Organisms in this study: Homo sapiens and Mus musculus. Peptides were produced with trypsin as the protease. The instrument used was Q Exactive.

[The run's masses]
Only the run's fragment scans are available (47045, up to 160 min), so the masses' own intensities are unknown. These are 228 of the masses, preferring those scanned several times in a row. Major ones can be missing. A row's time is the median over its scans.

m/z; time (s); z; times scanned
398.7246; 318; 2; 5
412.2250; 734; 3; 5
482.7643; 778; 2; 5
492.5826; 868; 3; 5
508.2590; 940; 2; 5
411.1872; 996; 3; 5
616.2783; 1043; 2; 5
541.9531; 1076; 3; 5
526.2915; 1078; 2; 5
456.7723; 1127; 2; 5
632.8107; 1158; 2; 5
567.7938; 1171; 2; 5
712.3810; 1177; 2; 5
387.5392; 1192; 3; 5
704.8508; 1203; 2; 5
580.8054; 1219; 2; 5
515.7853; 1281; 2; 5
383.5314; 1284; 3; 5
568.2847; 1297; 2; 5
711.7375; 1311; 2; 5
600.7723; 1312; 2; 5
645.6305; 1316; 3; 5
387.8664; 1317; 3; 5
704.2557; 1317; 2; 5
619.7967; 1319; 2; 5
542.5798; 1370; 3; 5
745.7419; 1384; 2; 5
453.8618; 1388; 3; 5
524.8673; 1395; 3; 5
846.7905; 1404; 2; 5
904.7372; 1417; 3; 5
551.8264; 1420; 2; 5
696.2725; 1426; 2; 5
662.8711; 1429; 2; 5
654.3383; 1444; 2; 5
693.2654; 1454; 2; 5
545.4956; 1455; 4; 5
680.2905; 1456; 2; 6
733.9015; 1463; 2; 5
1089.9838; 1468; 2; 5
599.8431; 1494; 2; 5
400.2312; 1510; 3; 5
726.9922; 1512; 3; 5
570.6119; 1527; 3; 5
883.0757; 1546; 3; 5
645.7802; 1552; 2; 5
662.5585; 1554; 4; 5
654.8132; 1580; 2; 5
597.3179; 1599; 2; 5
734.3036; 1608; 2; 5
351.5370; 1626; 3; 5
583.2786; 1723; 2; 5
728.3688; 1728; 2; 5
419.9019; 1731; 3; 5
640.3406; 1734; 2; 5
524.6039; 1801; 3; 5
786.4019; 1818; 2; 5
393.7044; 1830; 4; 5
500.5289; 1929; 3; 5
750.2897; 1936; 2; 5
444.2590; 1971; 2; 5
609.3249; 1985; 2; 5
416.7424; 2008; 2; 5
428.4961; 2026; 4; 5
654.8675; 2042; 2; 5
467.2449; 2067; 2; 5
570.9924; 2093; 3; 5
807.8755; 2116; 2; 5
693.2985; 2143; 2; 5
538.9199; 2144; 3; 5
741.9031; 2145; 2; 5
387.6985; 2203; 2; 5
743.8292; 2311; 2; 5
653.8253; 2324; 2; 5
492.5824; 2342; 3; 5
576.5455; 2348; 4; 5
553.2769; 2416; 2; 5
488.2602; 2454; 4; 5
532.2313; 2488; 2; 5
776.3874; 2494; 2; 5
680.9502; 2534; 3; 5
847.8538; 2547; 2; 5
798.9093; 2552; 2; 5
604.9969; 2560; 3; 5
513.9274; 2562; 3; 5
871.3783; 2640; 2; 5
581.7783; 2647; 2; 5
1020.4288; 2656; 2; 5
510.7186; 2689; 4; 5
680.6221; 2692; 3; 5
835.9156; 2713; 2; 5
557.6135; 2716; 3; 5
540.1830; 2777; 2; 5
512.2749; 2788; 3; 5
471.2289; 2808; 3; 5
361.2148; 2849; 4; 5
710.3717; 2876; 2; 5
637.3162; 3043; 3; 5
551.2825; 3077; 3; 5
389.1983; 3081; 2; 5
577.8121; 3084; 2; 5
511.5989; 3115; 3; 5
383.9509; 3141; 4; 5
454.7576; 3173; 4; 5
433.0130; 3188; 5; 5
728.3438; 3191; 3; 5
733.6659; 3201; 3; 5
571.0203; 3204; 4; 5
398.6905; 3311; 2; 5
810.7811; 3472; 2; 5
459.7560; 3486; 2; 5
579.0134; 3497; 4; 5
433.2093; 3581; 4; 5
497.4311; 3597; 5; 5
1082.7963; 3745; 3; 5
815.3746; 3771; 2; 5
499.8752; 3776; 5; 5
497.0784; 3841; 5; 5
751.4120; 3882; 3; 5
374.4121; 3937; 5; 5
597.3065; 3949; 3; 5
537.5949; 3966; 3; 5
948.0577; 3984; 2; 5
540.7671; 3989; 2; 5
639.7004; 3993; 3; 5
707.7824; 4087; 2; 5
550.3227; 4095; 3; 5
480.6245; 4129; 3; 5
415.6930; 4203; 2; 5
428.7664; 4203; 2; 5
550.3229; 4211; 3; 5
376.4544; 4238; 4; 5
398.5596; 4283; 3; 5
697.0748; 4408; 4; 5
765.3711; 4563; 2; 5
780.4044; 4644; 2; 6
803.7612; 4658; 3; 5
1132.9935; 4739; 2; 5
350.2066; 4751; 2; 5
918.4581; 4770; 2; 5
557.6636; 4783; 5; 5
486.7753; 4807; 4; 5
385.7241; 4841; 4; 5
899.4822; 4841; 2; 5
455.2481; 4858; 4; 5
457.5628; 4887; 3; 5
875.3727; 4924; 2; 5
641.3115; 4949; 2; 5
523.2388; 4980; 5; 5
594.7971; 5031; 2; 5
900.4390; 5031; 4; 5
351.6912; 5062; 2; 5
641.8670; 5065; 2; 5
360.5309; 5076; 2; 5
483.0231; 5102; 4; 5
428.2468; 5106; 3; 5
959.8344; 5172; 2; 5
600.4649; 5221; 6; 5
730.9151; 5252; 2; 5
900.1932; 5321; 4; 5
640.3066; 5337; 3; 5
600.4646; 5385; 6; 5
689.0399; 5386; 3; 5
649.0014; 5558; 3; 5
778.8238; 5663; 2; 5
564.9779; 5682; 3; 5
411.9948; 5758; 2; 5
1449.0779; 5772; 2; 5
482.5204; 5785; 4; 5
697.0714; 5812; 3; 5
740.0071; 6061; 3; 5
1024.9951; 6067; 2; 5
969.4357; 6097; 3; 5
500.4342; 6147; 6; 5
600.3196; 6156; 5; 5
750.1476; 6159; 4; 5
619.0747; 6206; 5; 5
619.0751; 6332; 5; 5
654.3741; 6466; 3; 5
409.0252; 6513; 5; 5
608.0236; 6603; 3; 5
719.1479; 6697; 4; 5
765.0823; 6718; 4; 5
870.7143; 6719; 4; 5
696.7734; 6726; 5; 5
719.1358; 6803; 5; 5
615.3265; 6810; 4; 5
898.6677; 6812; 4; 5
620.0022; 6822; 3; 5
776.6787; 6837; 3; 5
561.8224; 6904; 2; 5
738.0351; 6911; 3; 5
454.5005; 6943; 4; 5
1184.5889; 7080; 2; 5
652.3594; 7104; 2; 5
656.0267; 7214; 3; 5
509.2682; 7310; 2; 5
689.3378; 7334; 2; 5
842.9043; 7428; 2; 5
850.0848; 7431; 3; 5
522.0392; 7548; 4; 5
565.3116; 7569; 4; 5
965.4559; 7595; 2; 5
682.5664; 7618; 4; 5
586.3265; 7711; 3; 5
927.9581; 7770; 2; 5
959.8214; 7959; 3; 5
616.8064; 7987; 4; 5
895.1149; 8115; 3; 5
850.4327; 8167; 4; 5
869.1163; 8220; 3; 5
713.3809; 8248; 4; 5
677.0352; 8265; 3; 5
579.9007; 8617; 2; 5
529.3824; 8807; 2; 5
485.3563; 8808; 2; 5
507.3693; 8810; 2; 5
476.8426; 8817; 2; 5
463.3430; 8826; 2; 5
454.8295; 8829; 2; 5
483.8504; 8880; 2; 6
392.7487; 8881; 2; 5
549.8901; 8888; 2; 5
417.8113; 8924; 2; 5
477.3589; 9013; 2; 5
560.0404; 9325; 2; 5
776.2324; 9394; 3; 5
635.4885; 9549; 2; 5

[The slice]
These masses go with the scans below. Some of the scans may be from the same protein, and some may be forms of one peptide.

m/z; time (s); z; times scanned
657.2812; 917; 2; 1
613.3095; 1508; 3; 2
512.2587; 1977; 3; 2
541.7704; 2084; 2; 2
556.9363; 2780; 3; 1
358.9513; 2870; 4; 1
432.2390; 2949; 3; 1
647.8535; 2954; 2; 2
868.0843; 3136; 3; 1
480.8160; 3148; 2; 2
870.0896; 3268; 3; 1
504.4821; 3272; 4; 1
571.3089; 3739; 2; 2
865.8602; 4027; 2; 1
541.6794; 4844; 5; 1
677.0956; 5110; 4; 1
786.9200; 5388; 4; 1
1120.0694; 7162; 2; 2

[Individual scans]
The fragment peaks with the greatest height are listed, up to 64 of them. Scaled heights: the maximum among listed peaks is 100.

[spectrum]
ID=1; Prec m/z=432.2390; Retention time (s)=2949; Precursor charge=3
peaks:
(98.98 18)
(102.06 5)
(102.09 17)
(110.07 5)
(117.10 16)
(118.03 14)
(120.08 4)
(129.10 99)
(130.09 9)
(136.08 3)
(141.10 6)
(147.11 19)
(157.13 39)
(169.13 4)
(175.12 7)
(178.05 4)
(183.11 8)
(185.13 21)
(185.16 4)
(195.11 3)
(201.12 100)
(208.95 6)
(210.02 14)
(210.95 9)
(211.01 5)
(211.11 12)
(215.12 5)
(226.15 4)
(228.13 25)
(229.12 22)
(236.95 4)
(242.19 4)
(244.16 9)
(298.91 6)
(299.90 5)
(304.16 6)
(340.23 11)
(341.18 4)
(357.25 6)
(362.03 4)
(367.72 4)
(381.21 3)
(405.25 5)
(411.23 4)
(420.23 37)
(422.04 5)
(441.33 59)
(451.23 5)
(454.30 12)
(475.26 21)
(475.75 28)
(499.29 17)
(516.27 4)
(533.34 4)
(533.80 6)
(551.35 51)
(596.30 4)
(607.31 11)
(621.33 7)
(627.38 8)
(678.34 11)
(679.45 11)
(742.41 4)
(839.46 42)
Peak assignments: y1 (147.11), y2 (244.16), y5 (499.29), y6 (627.38), y7 (742.41), y8 (839.46), y8++ (420.23), y10++ (533.80), b2 (229.12), y1-H2O (129.10), y1-NH3 (130.09), y2-H2O (226.15), y8-H2O++ (411.23), y9-H2O++ (475.26), y9-NH3++ (475.75), b2-H2O (211.11), a2 (201.12), internal-PDK (341.18), internal-PDKPAS (596.30)
Possible identities:
- DLVQPDKPASPK (99%)
From: Zinc finger CCCH domain-containing protein 14 (ZC3H14, Q6PJT7)

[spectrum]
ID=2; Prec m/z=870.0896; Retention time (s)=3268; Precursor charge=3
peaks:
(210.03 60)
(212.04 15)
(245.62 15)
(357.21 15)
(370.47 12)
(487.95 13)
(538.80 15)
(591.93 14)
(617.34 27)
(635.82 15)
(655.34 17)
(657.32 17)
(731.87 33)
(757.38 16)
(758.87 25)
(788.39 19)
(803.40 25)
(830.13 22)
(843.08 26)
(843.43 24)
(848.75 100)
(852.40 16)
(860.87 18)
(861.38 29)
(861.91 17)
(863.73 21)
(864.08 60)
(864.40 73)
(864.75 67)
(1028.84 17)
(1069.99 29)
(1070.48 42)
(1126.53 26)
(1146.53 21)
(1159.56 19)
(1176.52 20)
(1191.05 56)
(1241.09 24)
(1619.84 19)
Peak assignments: y5 (617.34), y7 (803.40), y20++ (1069.99), y21++ (1126.53), y22++ (1191.05), b3 (357.21), b10 (1146.53), b14++ (758.87), b12-H2O++ (657.32), precursor-H2O+++ (864.08), y20++ M+1 (1070.48)
Possible identities:
- KVELSESEEDKGGKM(ox)AAADSVQQR (90%)
From: Serine/arginine repetitive matrix protein 1 (SRRM1, Q8IYB3)

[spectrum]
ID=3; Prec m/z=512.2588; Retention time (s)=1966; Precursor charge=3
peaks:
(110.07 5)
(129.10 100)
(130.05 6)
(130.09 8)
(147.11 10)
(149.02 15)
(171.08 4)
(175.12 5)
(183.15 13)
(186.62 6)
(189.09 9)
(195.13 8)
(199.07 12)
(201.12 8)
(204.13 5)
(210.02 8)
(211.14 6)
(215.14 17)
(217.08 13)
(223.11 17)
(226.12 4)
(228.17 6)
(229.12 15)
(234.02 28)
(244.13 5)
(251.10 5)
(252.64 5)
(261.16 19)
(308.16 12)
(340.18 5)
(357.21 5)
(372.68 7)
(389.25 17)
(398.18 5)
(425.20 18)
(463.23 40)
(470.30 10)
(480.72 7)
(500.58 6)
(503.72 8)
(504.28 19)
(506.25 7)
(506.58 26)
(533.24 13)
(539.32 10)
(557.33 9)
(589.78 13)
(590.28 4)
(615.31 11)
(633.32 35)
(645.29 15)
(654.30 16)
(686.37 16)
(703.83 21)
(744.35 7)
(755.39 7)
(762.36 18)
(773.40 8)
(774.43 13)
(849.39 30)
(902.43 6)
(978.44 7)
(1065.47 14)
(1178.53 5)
Against scan 2, this peptide measures about 1073.49 Da lighter. The peaks in common include scan 2's b3. Moved by the same mass, divided by the ion's charge: scan 2's y20++ to 533.24 (y10++ here), y21++ to 589.78 (y11++ here), y22++ to 654.30 (y12++ here).
Peak assignments: y1 (147.11), y2 (204.13), y3 (261.16), y4 (389.25), y4++ (195.13), y5 (504.28), y5++ (252.64), y6 (633.32), y7 (762.36), y8 (849.39), y8++ (425.20), y9 (978.44), y10 (1065.47), y10++ (533.24), y11++ (589.78), y12++ (654.30), y13++ (703.83), b2 (228.17), b3 (357.21), b4 (470.30), b5 (557.33), b6 (686.37), b7 (773.40), y1-H2O (129.10), y1-NH3 (130.09), y3-NH3 (244.13), y4-NH3++ (186.62), y6-H2O (615.31), y6-H2O++ (308.16), y7-H2O (744.35), y7-H2O++ (372.68), y9-H2O++ (480.72), y12-H2O++ (645.29), b2-NH3 (211.14), b3-NH3 (340.18), b5-H2O (539.32), b7-H2O (755.39), precursor-NH3+++ (506.58), internal-SE-CO (189.09), internal-SE-H2O (199.07), internal-LS (201.12), internal-SE (217.08), internal-VE (229.12)
Possible identities:
- KVELSESEEDKGGK (99%)
From: Serine/arginine repetitive matrix protein 1 (SRRM1, Q8IYB3)

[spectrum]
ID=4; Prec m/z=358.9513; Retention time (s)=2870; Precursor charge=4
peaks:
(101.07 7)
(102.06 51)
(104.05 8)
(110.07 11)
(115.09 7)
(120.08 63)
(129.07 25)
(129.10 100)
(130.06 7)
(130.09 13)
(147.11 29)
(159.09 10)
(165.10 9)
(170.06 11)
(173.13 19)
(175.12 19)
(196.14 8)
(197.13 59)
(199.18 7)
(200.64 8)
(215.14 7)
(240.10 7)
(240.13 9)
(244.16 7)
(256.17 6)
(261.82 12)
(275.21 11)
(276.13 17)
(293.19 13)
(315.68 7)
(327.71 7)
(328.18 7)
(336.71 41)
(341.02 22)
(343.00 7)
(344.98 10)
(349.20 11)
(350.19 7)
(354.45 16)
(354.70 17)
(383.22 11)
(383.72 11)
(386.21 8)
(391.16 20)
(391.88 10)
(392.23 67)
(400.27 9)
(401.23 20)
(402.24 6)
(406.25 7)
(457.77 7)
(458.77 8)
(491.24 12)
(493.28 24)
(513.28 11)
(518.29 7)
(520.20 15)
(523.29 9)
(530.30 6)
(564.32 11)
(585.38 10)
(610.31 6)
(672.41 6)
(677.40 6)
Peak assignments: y1 (147.11), y2 (275.21), y3 (406.25), y4 (493.28), y5 (564.32), y6 (677.40), y1-H2O (129.10), y1-NH3 (130.09), y8-H2O++ (458.77), y9-NH3++ (523.29), a1 (101.07), precursor-H2O++++ (354.45), imm(E) (102.06), imm(M) (104.05), precursor-H2O++++ M+1 (354.70)
Possible identities:
- QIEQEKLASMKK (99%)
From: Serine/arginine repetitive matrix protein 1 (SRRM1, Q8IYB3)

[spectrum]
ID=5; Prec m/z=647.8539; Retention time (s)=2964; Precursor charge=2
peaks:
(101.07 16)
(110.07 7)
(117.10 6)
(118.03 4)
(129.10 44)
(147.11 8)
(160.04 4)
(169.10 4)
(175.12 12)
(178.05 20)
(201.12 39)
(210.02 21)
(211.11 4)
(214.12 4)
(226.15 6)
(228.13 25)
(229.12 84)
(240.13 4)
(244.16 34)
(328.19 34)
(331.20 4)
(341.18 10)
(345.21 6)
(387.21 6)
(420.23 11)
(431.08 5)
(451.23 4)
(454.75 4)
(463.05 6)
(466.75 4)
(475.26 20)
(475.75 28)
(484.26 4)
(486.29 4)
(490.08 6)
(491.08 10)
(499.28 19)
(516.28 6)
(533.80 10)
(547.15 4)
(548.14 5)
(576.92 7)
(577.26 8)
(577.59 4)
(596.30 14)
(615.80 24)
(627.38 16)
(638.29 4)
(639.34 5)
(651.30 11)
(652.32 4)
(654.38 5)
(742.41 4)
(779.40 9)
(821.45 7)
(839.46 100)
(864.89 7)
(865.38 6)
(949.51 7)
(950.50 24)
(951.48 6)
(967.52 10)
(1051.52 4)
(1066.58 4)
Same neutral mass as scan 1, at another charge and at about the same time. Shared peaks include scan 1's y1, y2, y5, y6, y7, y8, y8++ and y10++.
Peak assignments: y1 (147.11), y2 (244.16), y3 (331.20), y5 (499.28), y6 (627.38), y7 (742.41), y8 (839.46), y8++ (420.23), y9 (967.52), y9++ (484.26), y10 (1066.58), y10++ (533.80), b2 (229.12), b3 (328.19), y1-H2O (129.10), y2-H2O (226.15), y8-H2O (821.45), y9-H2O (949.51), y9-NH3 (950.50), y9-H2O++ (475.26), y9-NH3++ (475.75), b2-H2O (211.11), b6-NH3 (651.30), b7-NH3 (779.40), a2 (201.12), precursor-NH3++ (639.34), internal-PA (169.10), internal-VQ (228.13), internal-PDK (341.18), internal-PDKPAS (596.30), imm(Q) (101.07)
Possible identities:
- DLVQPDKPASPK (99%)
From: Zinc finger CCCH domain-containing protein 14 (ZC3H14, Q6PJT7)

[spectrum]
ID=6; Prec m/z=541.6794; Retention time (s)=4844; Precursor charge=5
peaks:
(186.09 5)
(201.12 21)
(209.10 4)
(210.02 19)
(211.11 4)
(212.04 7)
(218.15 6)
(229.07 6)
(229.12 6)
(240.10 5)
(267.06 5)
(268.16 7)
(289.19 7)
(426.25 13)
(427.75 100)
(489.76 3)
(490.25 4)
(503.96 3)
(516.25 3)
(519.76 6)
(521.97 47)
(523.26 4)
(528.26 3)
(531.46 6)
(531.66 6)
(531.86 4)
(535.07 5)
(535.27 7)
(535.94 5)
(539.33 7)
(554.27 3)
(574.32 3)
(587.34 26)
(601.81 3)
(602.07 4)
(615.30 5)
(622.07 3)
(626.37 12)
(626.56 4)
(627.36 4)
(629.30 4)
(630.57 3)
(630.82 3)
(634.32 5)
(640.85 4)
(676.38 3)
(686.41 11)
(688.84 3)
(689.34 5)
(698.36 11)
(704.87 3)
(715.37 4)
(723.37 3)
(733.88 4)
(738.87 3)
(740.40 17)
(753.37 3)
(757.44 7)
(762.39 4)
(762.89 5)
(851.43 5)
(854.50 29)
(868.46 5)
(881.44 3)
Peak assignments: y2 (218.15), y3 (289.19), y4 (426.25), y5 (539.33), y6 (626.37), y7 (740.40), y8 (868.46), b2 (186.09), y2-NH3 (201.12), y7-NH3 (723.37), y8-NH3 (851.43), y9-H2O++ (489.76), y9-NH3++ (490.25)
Possible identities:
- NADSGVHLNRLQFQQQQNSIHAAK (90%)
From: Zinc finger CCCH domain-containing protein 14 (ZC3H14, Q6PJT7)

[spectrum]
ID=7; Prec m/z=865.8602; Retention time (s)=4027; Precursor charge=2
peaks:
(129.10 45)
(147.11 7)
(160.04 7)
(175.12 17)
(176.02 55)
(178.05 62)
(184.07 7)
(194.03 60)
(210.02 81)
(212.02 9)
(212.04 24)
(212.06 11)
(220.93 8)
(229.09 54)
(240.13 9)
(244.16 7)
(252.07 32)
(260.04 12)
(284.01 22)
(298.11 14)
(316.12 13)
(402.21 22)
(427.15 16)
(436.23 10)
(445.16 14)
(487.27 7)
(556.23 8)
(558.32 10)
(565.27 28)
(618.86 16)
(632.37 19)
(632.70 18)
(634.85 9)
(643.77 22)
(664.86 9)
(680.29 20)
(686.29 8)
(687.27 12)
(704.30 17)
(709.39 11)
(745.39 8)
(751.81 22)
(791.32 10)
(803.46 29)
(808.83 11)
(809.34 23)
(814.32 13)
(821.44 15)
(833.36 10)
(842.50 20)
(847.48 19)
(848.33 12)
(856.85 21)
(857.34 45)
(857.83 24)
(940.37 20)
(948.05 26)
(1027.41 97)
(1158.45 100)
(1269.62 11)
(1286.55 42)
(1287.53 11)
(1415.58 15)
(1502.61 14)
Peak assignments: y1 (175.12), y3 (436.23), y4 (565.27), y5 (680.29), y6 (809.34), y7 (940.37), y8 (1027.41), y9 (1158.45), y10 (1286.55), y10++ (643.77), y11 (1415.58), y12 (1502.61), y12++ (751.81), y13++ (808.83), b2 (229.09), b3 (316.12), b4 (445.16), b6 (704.30), y6-H2O (791.32), b2-NH3 (212.06), b3-H2O (298.11), b4-H2O (427.15), b5-NH3 (556.23), b6-H2O (686.29), b6-NH3 (687.27), precursor-H2O++ (856.85), precursor-NH3++ (857.34)
Possible identities:
- NNSEKMSMEDENFR (99%)
From: Zinc finger CCCH domain-containing protein 14 (ZC3H14, Q6PJT7)

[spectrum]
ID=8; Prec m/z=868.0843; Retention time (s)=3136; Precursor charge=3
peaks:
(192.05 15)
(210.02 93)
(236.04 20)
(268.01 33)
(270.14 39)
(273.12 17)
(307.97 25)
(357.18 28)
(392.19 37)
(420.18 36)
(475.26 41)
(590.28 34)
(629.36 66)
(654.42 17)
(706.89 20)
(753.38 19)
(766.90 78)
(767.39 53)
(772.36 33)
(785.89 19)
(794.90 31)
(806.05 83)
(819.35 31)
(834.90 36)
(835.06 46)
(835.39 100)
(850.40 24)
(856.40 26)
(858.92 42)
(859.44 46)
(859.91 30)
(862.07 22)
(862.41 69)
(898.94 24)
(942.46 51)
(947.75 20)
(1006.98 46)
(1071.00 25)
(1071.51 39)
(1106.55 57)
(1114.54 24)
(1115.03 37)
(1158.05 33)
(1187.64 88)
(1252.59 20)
Peak assignments: y5 (475.26), y15++ (834.90), y16++ (898.94), y17++ (942.46), y19++ (1071.00), y20++ (1114.54), y21++ (1158.05), y21+++ (772.36), y22+++ (806.05), y23+++ (835.06), b6 (590.28), b14++ (753.38), b18++ (1006.98), b3-H2O (270.14), b4-H2O (357.18), b16-H2O++ (858.92), precursor-H2O+++ (862.07), precursor-NH3+++ (862.41), y19++ M+1 (1071.51)
Possible identities:
- VSTSSQESKTTNVRQTYDDGAATR (90%)
From: Zinc finger CCCH domain-containing protein 14 (ZC3H14, Q6PJT7)

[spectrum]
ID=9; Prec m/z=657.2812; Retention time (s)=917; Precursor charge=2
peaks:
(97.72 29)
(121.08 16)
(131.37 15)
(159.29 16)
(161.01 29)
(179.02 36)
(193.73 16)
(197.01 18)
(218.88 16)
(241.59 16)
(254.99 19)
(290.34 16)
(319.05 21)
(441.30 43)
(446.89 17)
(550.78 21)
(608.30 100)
Peak assignments: y6 (608.30)
Possible identities:
- DDMLC(cam)AGFAEGK (35%)
From: Serine protease 27 (Prss27, Q8BJR6, Mus musculus), if the peptide is right

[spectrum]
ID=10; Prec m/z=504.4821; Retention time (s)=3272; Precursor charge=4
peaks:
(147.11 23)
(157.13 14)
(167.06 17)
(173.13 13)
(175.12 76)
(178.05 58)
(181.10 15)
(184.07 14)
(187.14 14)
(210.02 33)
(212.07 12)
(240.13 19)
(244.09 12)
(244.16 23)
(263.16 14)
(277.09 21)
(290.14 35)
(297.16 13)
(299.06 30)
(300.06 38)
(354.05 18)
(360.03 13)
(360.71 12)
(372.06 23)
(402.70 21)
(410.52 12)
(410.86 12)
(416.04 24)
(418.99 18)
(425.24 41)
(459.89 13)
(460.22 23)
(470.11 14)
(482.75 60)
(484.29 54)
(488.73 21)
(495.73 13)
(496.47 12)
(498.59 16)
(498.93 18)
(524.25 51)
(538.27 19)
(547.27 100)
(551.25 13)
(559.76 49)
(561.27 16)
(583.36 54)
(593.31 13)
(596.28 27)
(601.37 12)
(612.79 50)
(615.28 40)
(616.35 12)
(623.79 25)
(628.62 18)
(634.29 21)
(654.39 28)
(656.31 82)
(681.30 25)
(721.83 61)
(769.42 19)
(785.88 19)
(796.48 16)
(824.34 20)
Peak assignments: y1 (175.12), y5++ (360.71), y6++ (425.24), y7++ (482.75), y8++ (547.27), y9++ (612.79), y10++ (656.31), y11++ (721.83), y12++ (785.88), y12+++ (524.25), y14+++ (596.28), y15+++ (634.29), y8-H2O++ (538.27), b2-NH3 (212.07)
Possible identities:
- NNSEKMSMEDENFRKR (99%)
From: Zinc finger CCCH domain-containing protein 14 (ZC3H14, Q6PJT7)

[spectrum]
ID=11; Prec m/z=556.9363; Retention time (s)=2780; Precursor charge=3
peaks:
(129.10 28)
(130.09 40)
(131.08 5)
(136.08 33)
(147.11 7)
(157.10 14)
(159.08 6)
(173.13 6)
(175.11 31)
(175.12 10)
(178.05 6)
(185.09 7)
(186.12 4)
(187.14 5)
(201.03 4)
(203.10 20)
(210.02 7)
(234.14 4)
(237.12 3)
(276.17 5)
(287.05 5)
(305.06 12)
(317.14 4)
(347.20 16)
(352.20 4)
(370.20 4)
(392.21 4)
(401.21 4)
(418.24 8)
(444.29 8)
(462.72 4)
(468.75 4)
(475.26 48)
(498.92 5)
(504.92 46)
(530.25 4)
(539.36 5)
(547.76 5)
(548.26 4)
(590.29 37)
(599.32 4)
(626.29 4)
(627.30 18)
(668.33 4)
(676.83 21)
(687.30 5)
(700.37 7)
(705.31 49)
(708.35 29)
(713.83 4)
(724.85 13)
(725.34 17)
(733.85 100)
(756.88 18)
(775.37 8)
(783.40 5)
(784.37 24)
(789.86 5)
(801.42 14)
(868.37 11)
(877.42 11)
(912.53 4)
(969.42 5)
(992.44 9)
Peak assignments: y1 (175.12), y2 (276.17), y3 (347.20), y4 (418.24), y5 (475.26), y6 (590.29), y7 (705.31), y8 (868.37), y9 (969.42), y11++ (627.30), y12++ (676.83), y13++ (733.85), y14++ (784.37), b2 (203.10), b3 (317.14), b6 (700.37), b7 (801.42), b7++ (401.21), y7-H2O (687.30), y13-H2O++ (724.85), y13-NH3++ (725.34), y14-H2O++ (775.37), b2-H2O (185.09), b7-H2O (783.40), b7-H2O++ (392.21), a2 (175.11), imm(Y) (136.08)
Possible identities:
- TTNVRQTYDDGAATR (99%)
From: Zinc finger CCCH domain-containing protein 14 (ZC3H14, Q6PJT7)

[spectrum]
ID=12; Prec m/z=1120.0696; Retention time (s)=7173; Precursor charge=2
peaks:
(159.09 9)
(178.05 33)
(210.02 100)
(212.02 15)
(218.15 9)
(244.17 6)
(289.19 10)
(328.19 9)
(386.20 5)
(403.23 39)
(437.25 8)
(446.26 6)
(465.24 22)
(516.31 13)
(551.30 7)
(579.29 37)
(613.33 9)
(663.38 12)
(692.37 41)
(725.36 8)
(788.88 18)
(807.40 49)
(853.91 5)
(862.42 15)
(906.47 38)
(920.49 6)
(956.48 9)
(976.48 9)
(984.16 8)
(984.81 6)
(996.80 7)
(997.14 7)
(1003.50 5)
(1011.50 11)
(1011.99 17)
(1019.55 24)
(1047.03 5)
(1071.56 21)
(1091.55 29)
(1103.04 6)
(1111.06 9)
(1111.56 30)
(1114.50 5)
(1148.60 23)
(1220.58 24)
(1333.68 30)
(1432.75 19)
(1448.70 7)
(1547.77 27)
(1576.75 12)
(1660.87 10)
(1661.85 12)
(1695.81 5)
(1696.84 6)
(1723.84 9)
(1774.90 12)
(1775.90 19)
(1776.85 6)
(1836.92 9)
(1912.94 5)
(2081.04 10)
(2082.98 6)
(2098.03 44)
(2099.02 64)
Peak assignments: y3 (403.23), y4 (516.31), y5 (663.38), y7 (906.47), y8 (1019.55), b10 (1220.58), b11 (1333.68), b13 (1576.75), b13++ (788.88), b14++ (862.42), b15 (1836.92), b17++ (1047.03), y3-NH3 (386.20), b14-NH3++ (853.91), precursor-H2O++ (1111.06), precursor-NH3++ (1111.56)
Possible identities:
- MEC(cam)TAC(cam)IIIKLENFIQQK (70%)
From: Sacsin (Sacs, Q9JLC8, Mus musculus), if the peptide is right

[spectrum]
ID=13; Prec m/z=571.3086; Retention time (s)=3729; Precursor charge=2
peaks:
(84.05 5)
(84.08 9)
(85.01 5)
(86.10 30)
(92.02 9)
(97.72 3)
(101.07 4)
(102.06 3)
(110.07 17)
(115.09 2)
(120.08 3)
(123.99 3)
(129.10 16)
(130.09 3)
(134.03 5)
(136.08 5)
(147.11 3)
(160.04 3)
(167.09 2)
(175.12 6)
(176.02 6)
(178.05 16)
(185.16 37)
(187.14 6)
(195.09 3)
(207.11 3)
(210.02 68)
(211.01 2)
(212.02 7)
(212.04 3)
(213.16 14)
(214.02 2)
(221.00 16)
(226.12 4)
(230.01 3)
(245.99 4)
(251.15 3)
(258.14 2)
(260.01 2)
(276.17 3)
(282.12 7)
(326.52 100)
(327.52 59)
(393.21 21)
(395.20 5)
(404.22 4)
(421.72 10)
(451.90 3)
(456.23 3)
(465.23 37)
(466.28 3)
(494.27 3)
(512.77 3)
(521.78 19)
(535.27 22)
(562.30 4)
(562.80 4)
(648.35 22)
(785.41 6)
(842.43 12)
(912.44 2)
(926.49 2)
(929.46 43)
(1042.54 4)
Peak assignments: y1 (175.12), y2 (276.17), y3 (404.22), y4 (535.27), y5 (648.35), y6 (785.41), y6++ (393.21), y7 (842.43), y7++ (421.72), y8 (929.46), y8++ (465.23), y9 (1042.54), y9++ (521.78), b2 (213.16), b5 (494.27), y8-NH3 (912.44), y8-H2O++ (456.23), y9-H2O++ (512.77), a2 (185.16), a5 (466.28), precursor-NH3++ (562.80), internal-GH-CO (167.09), internal-GH (195.09), internal-HL (251.15), internal-LSG (258.14), internal-SGH (282.12), internal-LSGH (395.20), imm(Q-NH3) (84.05), imm(L/I) (86.10), imm(Q) (101.07), imm(H) (110.07)
Possible identities:
- VLSGHLMQTR (99%)
From: Zinc finger CCCH domain-containing protein 14 (ZC3H14, Q6PJT7)

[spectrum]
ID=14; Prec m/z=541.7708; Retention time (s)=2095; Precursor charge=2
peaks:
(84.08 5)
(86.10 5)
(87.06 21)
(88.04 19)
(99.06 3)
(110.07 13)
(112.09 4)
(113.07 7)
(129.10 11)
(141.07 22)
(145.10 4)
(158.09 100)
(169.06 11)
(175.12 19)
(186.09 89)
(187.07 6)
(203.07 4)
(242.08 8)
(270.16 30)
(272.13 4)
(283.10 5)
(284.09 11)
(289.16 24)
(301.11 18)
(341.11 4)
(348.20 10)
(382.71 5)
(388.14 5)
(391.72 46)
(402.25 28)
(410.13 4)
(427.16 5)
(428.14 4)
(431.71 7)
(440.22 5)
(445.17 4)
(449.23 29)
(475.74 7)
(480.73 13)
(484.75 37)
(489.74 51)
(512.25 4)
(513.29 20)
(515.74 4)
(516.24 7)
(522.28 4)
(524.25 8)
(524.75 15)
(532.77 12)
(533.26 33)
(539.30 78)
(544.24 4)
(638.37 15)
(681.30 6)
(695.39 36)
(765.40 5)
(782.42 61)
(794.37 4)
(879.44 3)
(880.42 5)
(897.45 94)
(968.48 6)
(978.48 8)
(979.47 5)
Peak assignments: y1 (175.12), y2 (289.16), y3 (402.25), y4 (539.30), y5 (638.37), y6 (695.39), y6++ (348.20), y7 (782.42), y7++ (391.72), y8 (897.45), y8++ (449.23), y9 (968.48), y9++ (484.75), b2 (186.09), b3 (301.11), b4 (388.14), b5 (445.17), b6 (544.24), b7 (681.30), b8 (794.37), y2-NH3 (272.13), y4-NH3 (522.28), y7-NH3 (765.40), y7-H2O++ (382.71), y8-H2O (879.44), y8-NH3 (880.42), y8-H2O++ (440.22), y9-H2O++ (475.74), b2-NH3 (169.06), b3-H2O (283.10), b3-NH3 (284.09), b5-H2O (427.16), b5-NH3 (428.14), a1 (87.06), a2 (158.09), a6 (516.24), precursor-H2O++ (532.77), precursor-NH3++ (533.26), internal-AD (187.07), internal-DS (203.07), imm(L/I) (86.10), imm(D) (88.04), imm(H) (110.07), imm(R-NH3) (112.09)
Possible identities:
- NADSGVHLNR (99%)
From: Zinc finger CCCH domain-containing protein 14 (ZC3H14, Q6PJT7)

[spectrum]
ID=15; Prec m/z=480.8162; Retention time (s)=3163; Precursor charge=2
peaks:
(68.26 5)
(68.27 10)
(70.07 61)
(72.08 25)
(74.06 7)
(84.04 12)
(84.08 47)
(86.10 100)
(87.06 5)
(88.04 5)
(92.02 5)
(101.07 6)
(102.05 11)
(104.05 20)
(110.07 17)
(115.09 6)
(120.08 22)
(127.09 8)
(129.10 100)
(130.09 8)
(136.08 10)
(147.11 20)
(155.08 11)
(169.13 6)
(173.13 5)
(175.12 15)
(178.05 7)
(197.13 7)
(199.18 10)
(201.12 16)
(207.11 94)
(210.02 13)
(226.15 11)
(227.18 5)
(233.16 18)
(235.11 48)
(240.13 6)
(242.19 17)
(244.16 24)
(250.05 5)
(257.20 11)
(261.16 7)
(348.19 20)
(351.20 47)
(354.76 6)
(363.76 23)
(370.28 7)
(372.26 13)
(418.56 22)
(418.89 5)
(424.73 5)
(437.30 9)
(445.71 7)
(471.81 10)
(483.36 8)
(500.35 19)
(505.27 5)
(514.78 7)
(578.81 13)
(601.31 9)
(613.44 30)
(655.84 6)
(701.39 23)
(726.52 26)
Peak assignments: y1 (147.11), y2 (244.16), y3 (372.26), y4 (500.35), y5 (613.44), y6 (726.52), y6++ (363.76), y7++ (437.30), b2 (235.11), b3 (348.19), y1-H2O (129.10), y1-NH3 (130.09), y2-H2O (226.15), a2 (207.11), precursor-H2O++ (471.81), internal-IL-CO (199.18), internal-IL (227.18), internal-FI-CO (233.16), internal-LK (242.19), internal-KK (257.20), internal-FI (261.16), internal-LKK (370.28), internal-ILKK (483.36), imm(P) (70.07), imm(K-NH3) (84.08), imm(L/I) (86.10), imm(F) (120.08)
Possible identities:
- SFILKKPK (99%)
From: Zinc finger CCCH domain-containing protein 14 (ZC3H14, Q6PJT7)

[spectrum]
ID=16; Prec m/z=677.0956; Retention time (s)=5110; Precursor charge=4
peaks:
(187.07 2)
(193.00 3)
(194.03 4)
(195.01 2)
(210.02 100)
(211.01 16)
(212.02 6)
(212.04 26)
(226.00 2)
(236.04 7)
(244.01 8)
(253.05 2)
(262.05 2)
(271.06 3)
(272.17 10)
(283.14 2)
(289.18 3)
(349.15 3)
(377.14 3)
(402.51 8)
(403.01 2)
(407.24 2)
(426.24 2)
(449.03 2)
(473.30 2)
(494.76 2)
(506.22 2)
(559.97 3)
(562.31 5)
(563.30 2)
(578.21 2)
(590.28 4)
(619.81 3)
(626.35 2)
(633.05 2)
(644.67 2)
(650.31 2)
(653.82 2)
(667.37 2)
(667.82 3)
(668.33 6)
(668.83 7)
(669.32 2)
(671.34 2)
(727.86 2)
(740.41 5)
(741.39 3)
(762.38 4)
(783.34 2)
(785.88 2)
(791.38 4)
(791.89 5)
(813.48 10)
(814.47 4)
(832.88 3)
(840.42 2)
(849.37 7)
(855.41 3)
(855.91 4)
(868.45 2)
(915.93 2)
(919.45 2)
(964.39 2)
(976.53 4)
Compared with scan 6, the neutral mass is about 0.99 Da heavier. The peaks in common include that scan's y3, y4 and y8.
Peak assignments: y3 (289.18), y4 (426.24), y6 (626.35), y8 (868.45), y22+++ (840.42), b2 (187.07), b12++ (653.82), b14++ (791.38), b15++ (855.41), b16++ (919.45), b15++ M+1 (855.91)
Possible identities:
- N(deam)ADSGVHLNRLQFQQQQNSIHAAK (75%)
- NADSGVHLN(deam)RLQFQQQQNSIHAAK (10%)
From: Zinc finger CCCH domain-containing protein 14 (ZC3H14, Q6PJT7)

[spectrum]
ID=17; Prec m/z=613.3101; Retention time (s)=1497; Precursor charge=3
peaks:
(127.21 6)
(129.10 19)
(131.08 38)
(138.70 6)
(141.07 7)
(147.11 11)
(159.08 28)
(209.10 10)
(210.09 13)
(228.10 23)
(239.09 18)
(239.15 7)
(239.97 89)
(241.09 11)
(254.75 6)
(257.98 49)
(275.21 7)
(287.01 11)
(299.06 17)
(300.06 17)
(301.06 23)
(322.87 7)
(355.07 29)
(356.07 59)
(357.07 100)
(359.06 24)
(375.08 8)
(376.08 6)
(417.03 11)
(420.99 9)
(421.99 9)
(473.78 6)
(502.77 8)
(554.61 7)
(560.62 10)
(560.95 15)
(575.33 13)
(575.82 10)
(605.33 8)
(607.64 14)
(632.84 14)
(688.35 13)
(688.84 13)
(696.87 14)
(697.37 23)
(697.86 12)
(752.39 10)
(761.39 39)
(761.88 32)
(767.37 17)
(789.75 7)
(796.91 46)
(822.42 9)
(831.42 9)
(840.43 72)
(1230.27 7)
Peak assignments: y1 (147.11), y2 (275.21), y9++ (575.33), y10++ (632.84), y11++ (696.87), y12++ (761.39), y13++ (796.91), y14++ (840.43), y14+++ (560.62), b2 (159.08), y1-H2O (129.10), y11-NH3++ (688.35), y12-H2O++ (752.39), y14-H2O++ (831.42), b2-H2O (141.07), b3-H2O (228.10), a2 (131.08), precursor-NH3+++ (607.64), y14+++ M+1 (560.95), y11++ M+1 (697.37)
Possible identities:
- GTSAEQDNRFSNKQKK (99%)
From: Serine/arginine repetitive matrix protein 1 (SRRM1, Q8IYB3)

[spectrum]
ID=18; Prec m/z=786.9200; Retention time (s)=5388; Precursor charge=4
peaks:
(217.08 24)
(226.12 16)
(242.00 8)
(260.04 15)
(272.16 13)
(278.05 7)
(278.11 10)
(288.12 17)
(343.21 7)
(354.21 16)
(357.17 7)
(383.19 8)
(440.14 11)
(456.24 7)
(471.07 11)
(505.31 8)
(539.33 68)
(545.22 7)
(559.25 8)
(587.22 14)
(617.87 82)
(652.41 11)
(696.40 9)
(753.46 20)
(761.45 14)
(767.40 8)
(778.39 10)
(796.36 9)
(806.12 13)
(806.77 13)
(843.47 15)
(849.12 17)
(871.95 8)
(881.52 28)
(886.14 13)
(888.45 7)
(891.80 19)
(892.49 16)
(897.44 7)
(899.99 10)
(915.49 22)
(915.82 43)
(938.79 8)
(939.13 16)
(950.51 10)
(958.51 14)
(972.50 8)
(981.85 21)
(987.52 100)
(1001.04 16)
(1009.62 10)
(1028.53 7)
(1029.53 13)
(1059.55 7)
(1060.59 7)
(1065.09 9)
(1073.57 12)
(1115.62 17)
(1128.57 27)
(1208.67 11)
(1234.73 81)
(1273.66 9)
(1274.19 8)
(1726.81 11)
Peak assignments: y3 (343.21), y5 (539.33), y6 (652.41), y7 (753.46), y8 (881.52), y9 (1009.62), y9++ (505.31), y11 (1234.73), y11++ (617.87), y14++ (761.45), y16++ (899.99), y17++ (950.51), y18++ (1001.04), y19++ (1065.09), y20++ (1115.62), y22++ (1208.67), y22+++ (806.12), y23+++ (849.12), y24+++ (891.80), y25+++ (915.49), y27+++ (987.52), b3 (272.16), b27+++ (958.51), b4-H2O (383.19), b9-H2O (897.44), internal-SE (217.08), internal-PQ (226.12), internal-NY (278.11), internal-SEA (288.12), internal-PQK (354.21), internal-PQKQTL (696.40), y25+++ M+1 (915.82)
Possible identities:
- AISEAQESVTKTTNYSTVPQKQTLPVAPR (99%)
From: Zinc finger CCCH domain-containing protein 14 (ZC3H14, Q6PJT7)

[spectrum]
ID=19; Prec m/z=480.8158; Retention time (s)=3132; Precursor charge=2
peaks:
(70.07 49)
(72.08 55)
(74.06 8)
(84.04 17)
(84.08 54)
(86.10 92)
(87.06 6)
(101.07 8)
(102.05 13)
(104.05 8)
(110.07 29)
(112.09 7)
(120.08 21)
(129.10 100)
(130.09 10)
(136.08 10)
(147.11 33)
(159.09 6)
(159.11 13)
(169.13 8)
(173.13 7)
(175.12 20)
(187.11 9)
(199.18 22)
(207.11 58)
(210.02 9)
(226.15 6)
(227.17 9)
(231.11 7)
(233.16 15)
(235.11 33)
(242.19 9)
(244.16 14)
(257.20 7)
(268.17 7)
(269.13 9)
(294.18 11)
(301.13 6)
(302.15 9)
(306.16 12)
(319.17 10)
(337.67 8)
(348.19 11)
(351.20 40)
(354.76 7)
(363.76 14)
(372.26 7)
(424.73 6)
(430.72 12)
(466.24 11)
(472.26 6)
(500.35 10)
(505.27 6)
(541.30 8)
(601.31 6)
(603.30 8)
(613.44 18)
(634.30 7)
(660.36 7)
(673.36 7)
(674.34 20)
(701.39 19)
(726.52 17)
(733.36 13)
The same precursor as scan 15. Recurring here: scan 15's b3, y1, y2, y3, y4, y5, y6 and y6++.
Peak assignments: y1 (147.11), y2 (244.16), y3 (372.26), y4 (500.35), y5 (613.44), y6 (726.52), y6++ (363.76), b2 (235.11), b3 (348.19), y1-H2O (129.10), y1-NH3 (130.09), y2-H2O (226.15), a2 (207.11), imm(P) (70.07), imm(K-NH3) (84.08), imm(L/I) (86.10), imm(F) (120.08)
Possible identities:
- SFILKKPK (99%)
From: Zinc finger CCCH domain-containing protein 14 (ZC3H14, Q6PJT7)

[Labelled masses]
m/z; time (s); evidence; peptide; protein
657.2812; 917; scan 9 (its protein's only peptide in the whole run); DDMLC(cam)AGFAEGK (only a guess); Prss27, if the peptide is right (rests on one peptide)
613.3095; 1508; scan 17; GTSAEQDNRFSNKQKK; SRRM1
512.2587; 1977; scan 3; KVELSESEEDKGGK; SRRM1
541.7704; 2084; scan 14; NADSGVHLNR; ZC3H14
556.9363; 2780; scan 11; TTNVRQTYDDGAATR; ZC3H14
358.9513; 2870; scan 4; QIEQEKLASMKK; SRRM1
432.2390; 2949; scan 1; DLVQPDKPASPK; ZC3H14
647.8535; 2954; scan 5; DLVQPDKPASPK; ZC3H14
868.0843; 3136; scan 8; VSTSSQESKTTNVRQTYDDGAATR; ZC3H14
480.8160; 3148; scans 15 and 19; SFILKKPK; ZC3H14
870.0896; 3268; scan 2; KVELSESEEDKGGKM(ox)AAADSVQQR; SRRM1
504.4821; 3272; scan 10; NNSEKMSMEDENFRKR; ZC3H14
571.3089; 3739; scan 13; VLSGHLMQTR; ZC3H14
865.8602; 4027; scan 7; NNSEKMSMEDENFR; ZC3H14
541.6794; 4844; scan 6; NADSGVHLNRLQFQQQQNSIHAAK; ZC3H14
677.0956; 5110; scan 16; N(deam)ADSGVHLNRLQFQQQQNSIHAAK (site uncertain); ZC3H14
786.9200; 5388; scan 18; AISEAQESVTKTTNYSTVPQKQTLPVAPR; ZC3H14
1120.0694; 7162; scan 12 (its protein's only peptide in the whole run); MEC(cam)TAC(cam)IIIKLENFIQQK (uncertain); Sacs, if the peptide is right (rests on one peptide)

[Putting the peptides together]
- Scans 1, 5, 6, 7, 8, 10, 11, 13, 14, 15, 16, 18 and 19: 10 peptides of Zinc finger CCCH domain-containing protein 14 (ZC3H14, Q6PJT7). These scans cover residues 131-154, 222-245, 279-294, 358-386, 466-473 and 496-517 of its 736 residues.
- Scans 2, 3, 4 and 17: 4 peptides of Serine/arginine repetitive matrix protein 1 (SRRM1, Q8IYB3). These scans cover residues 8-23, 135-146 and 459-482 of its 904 residues.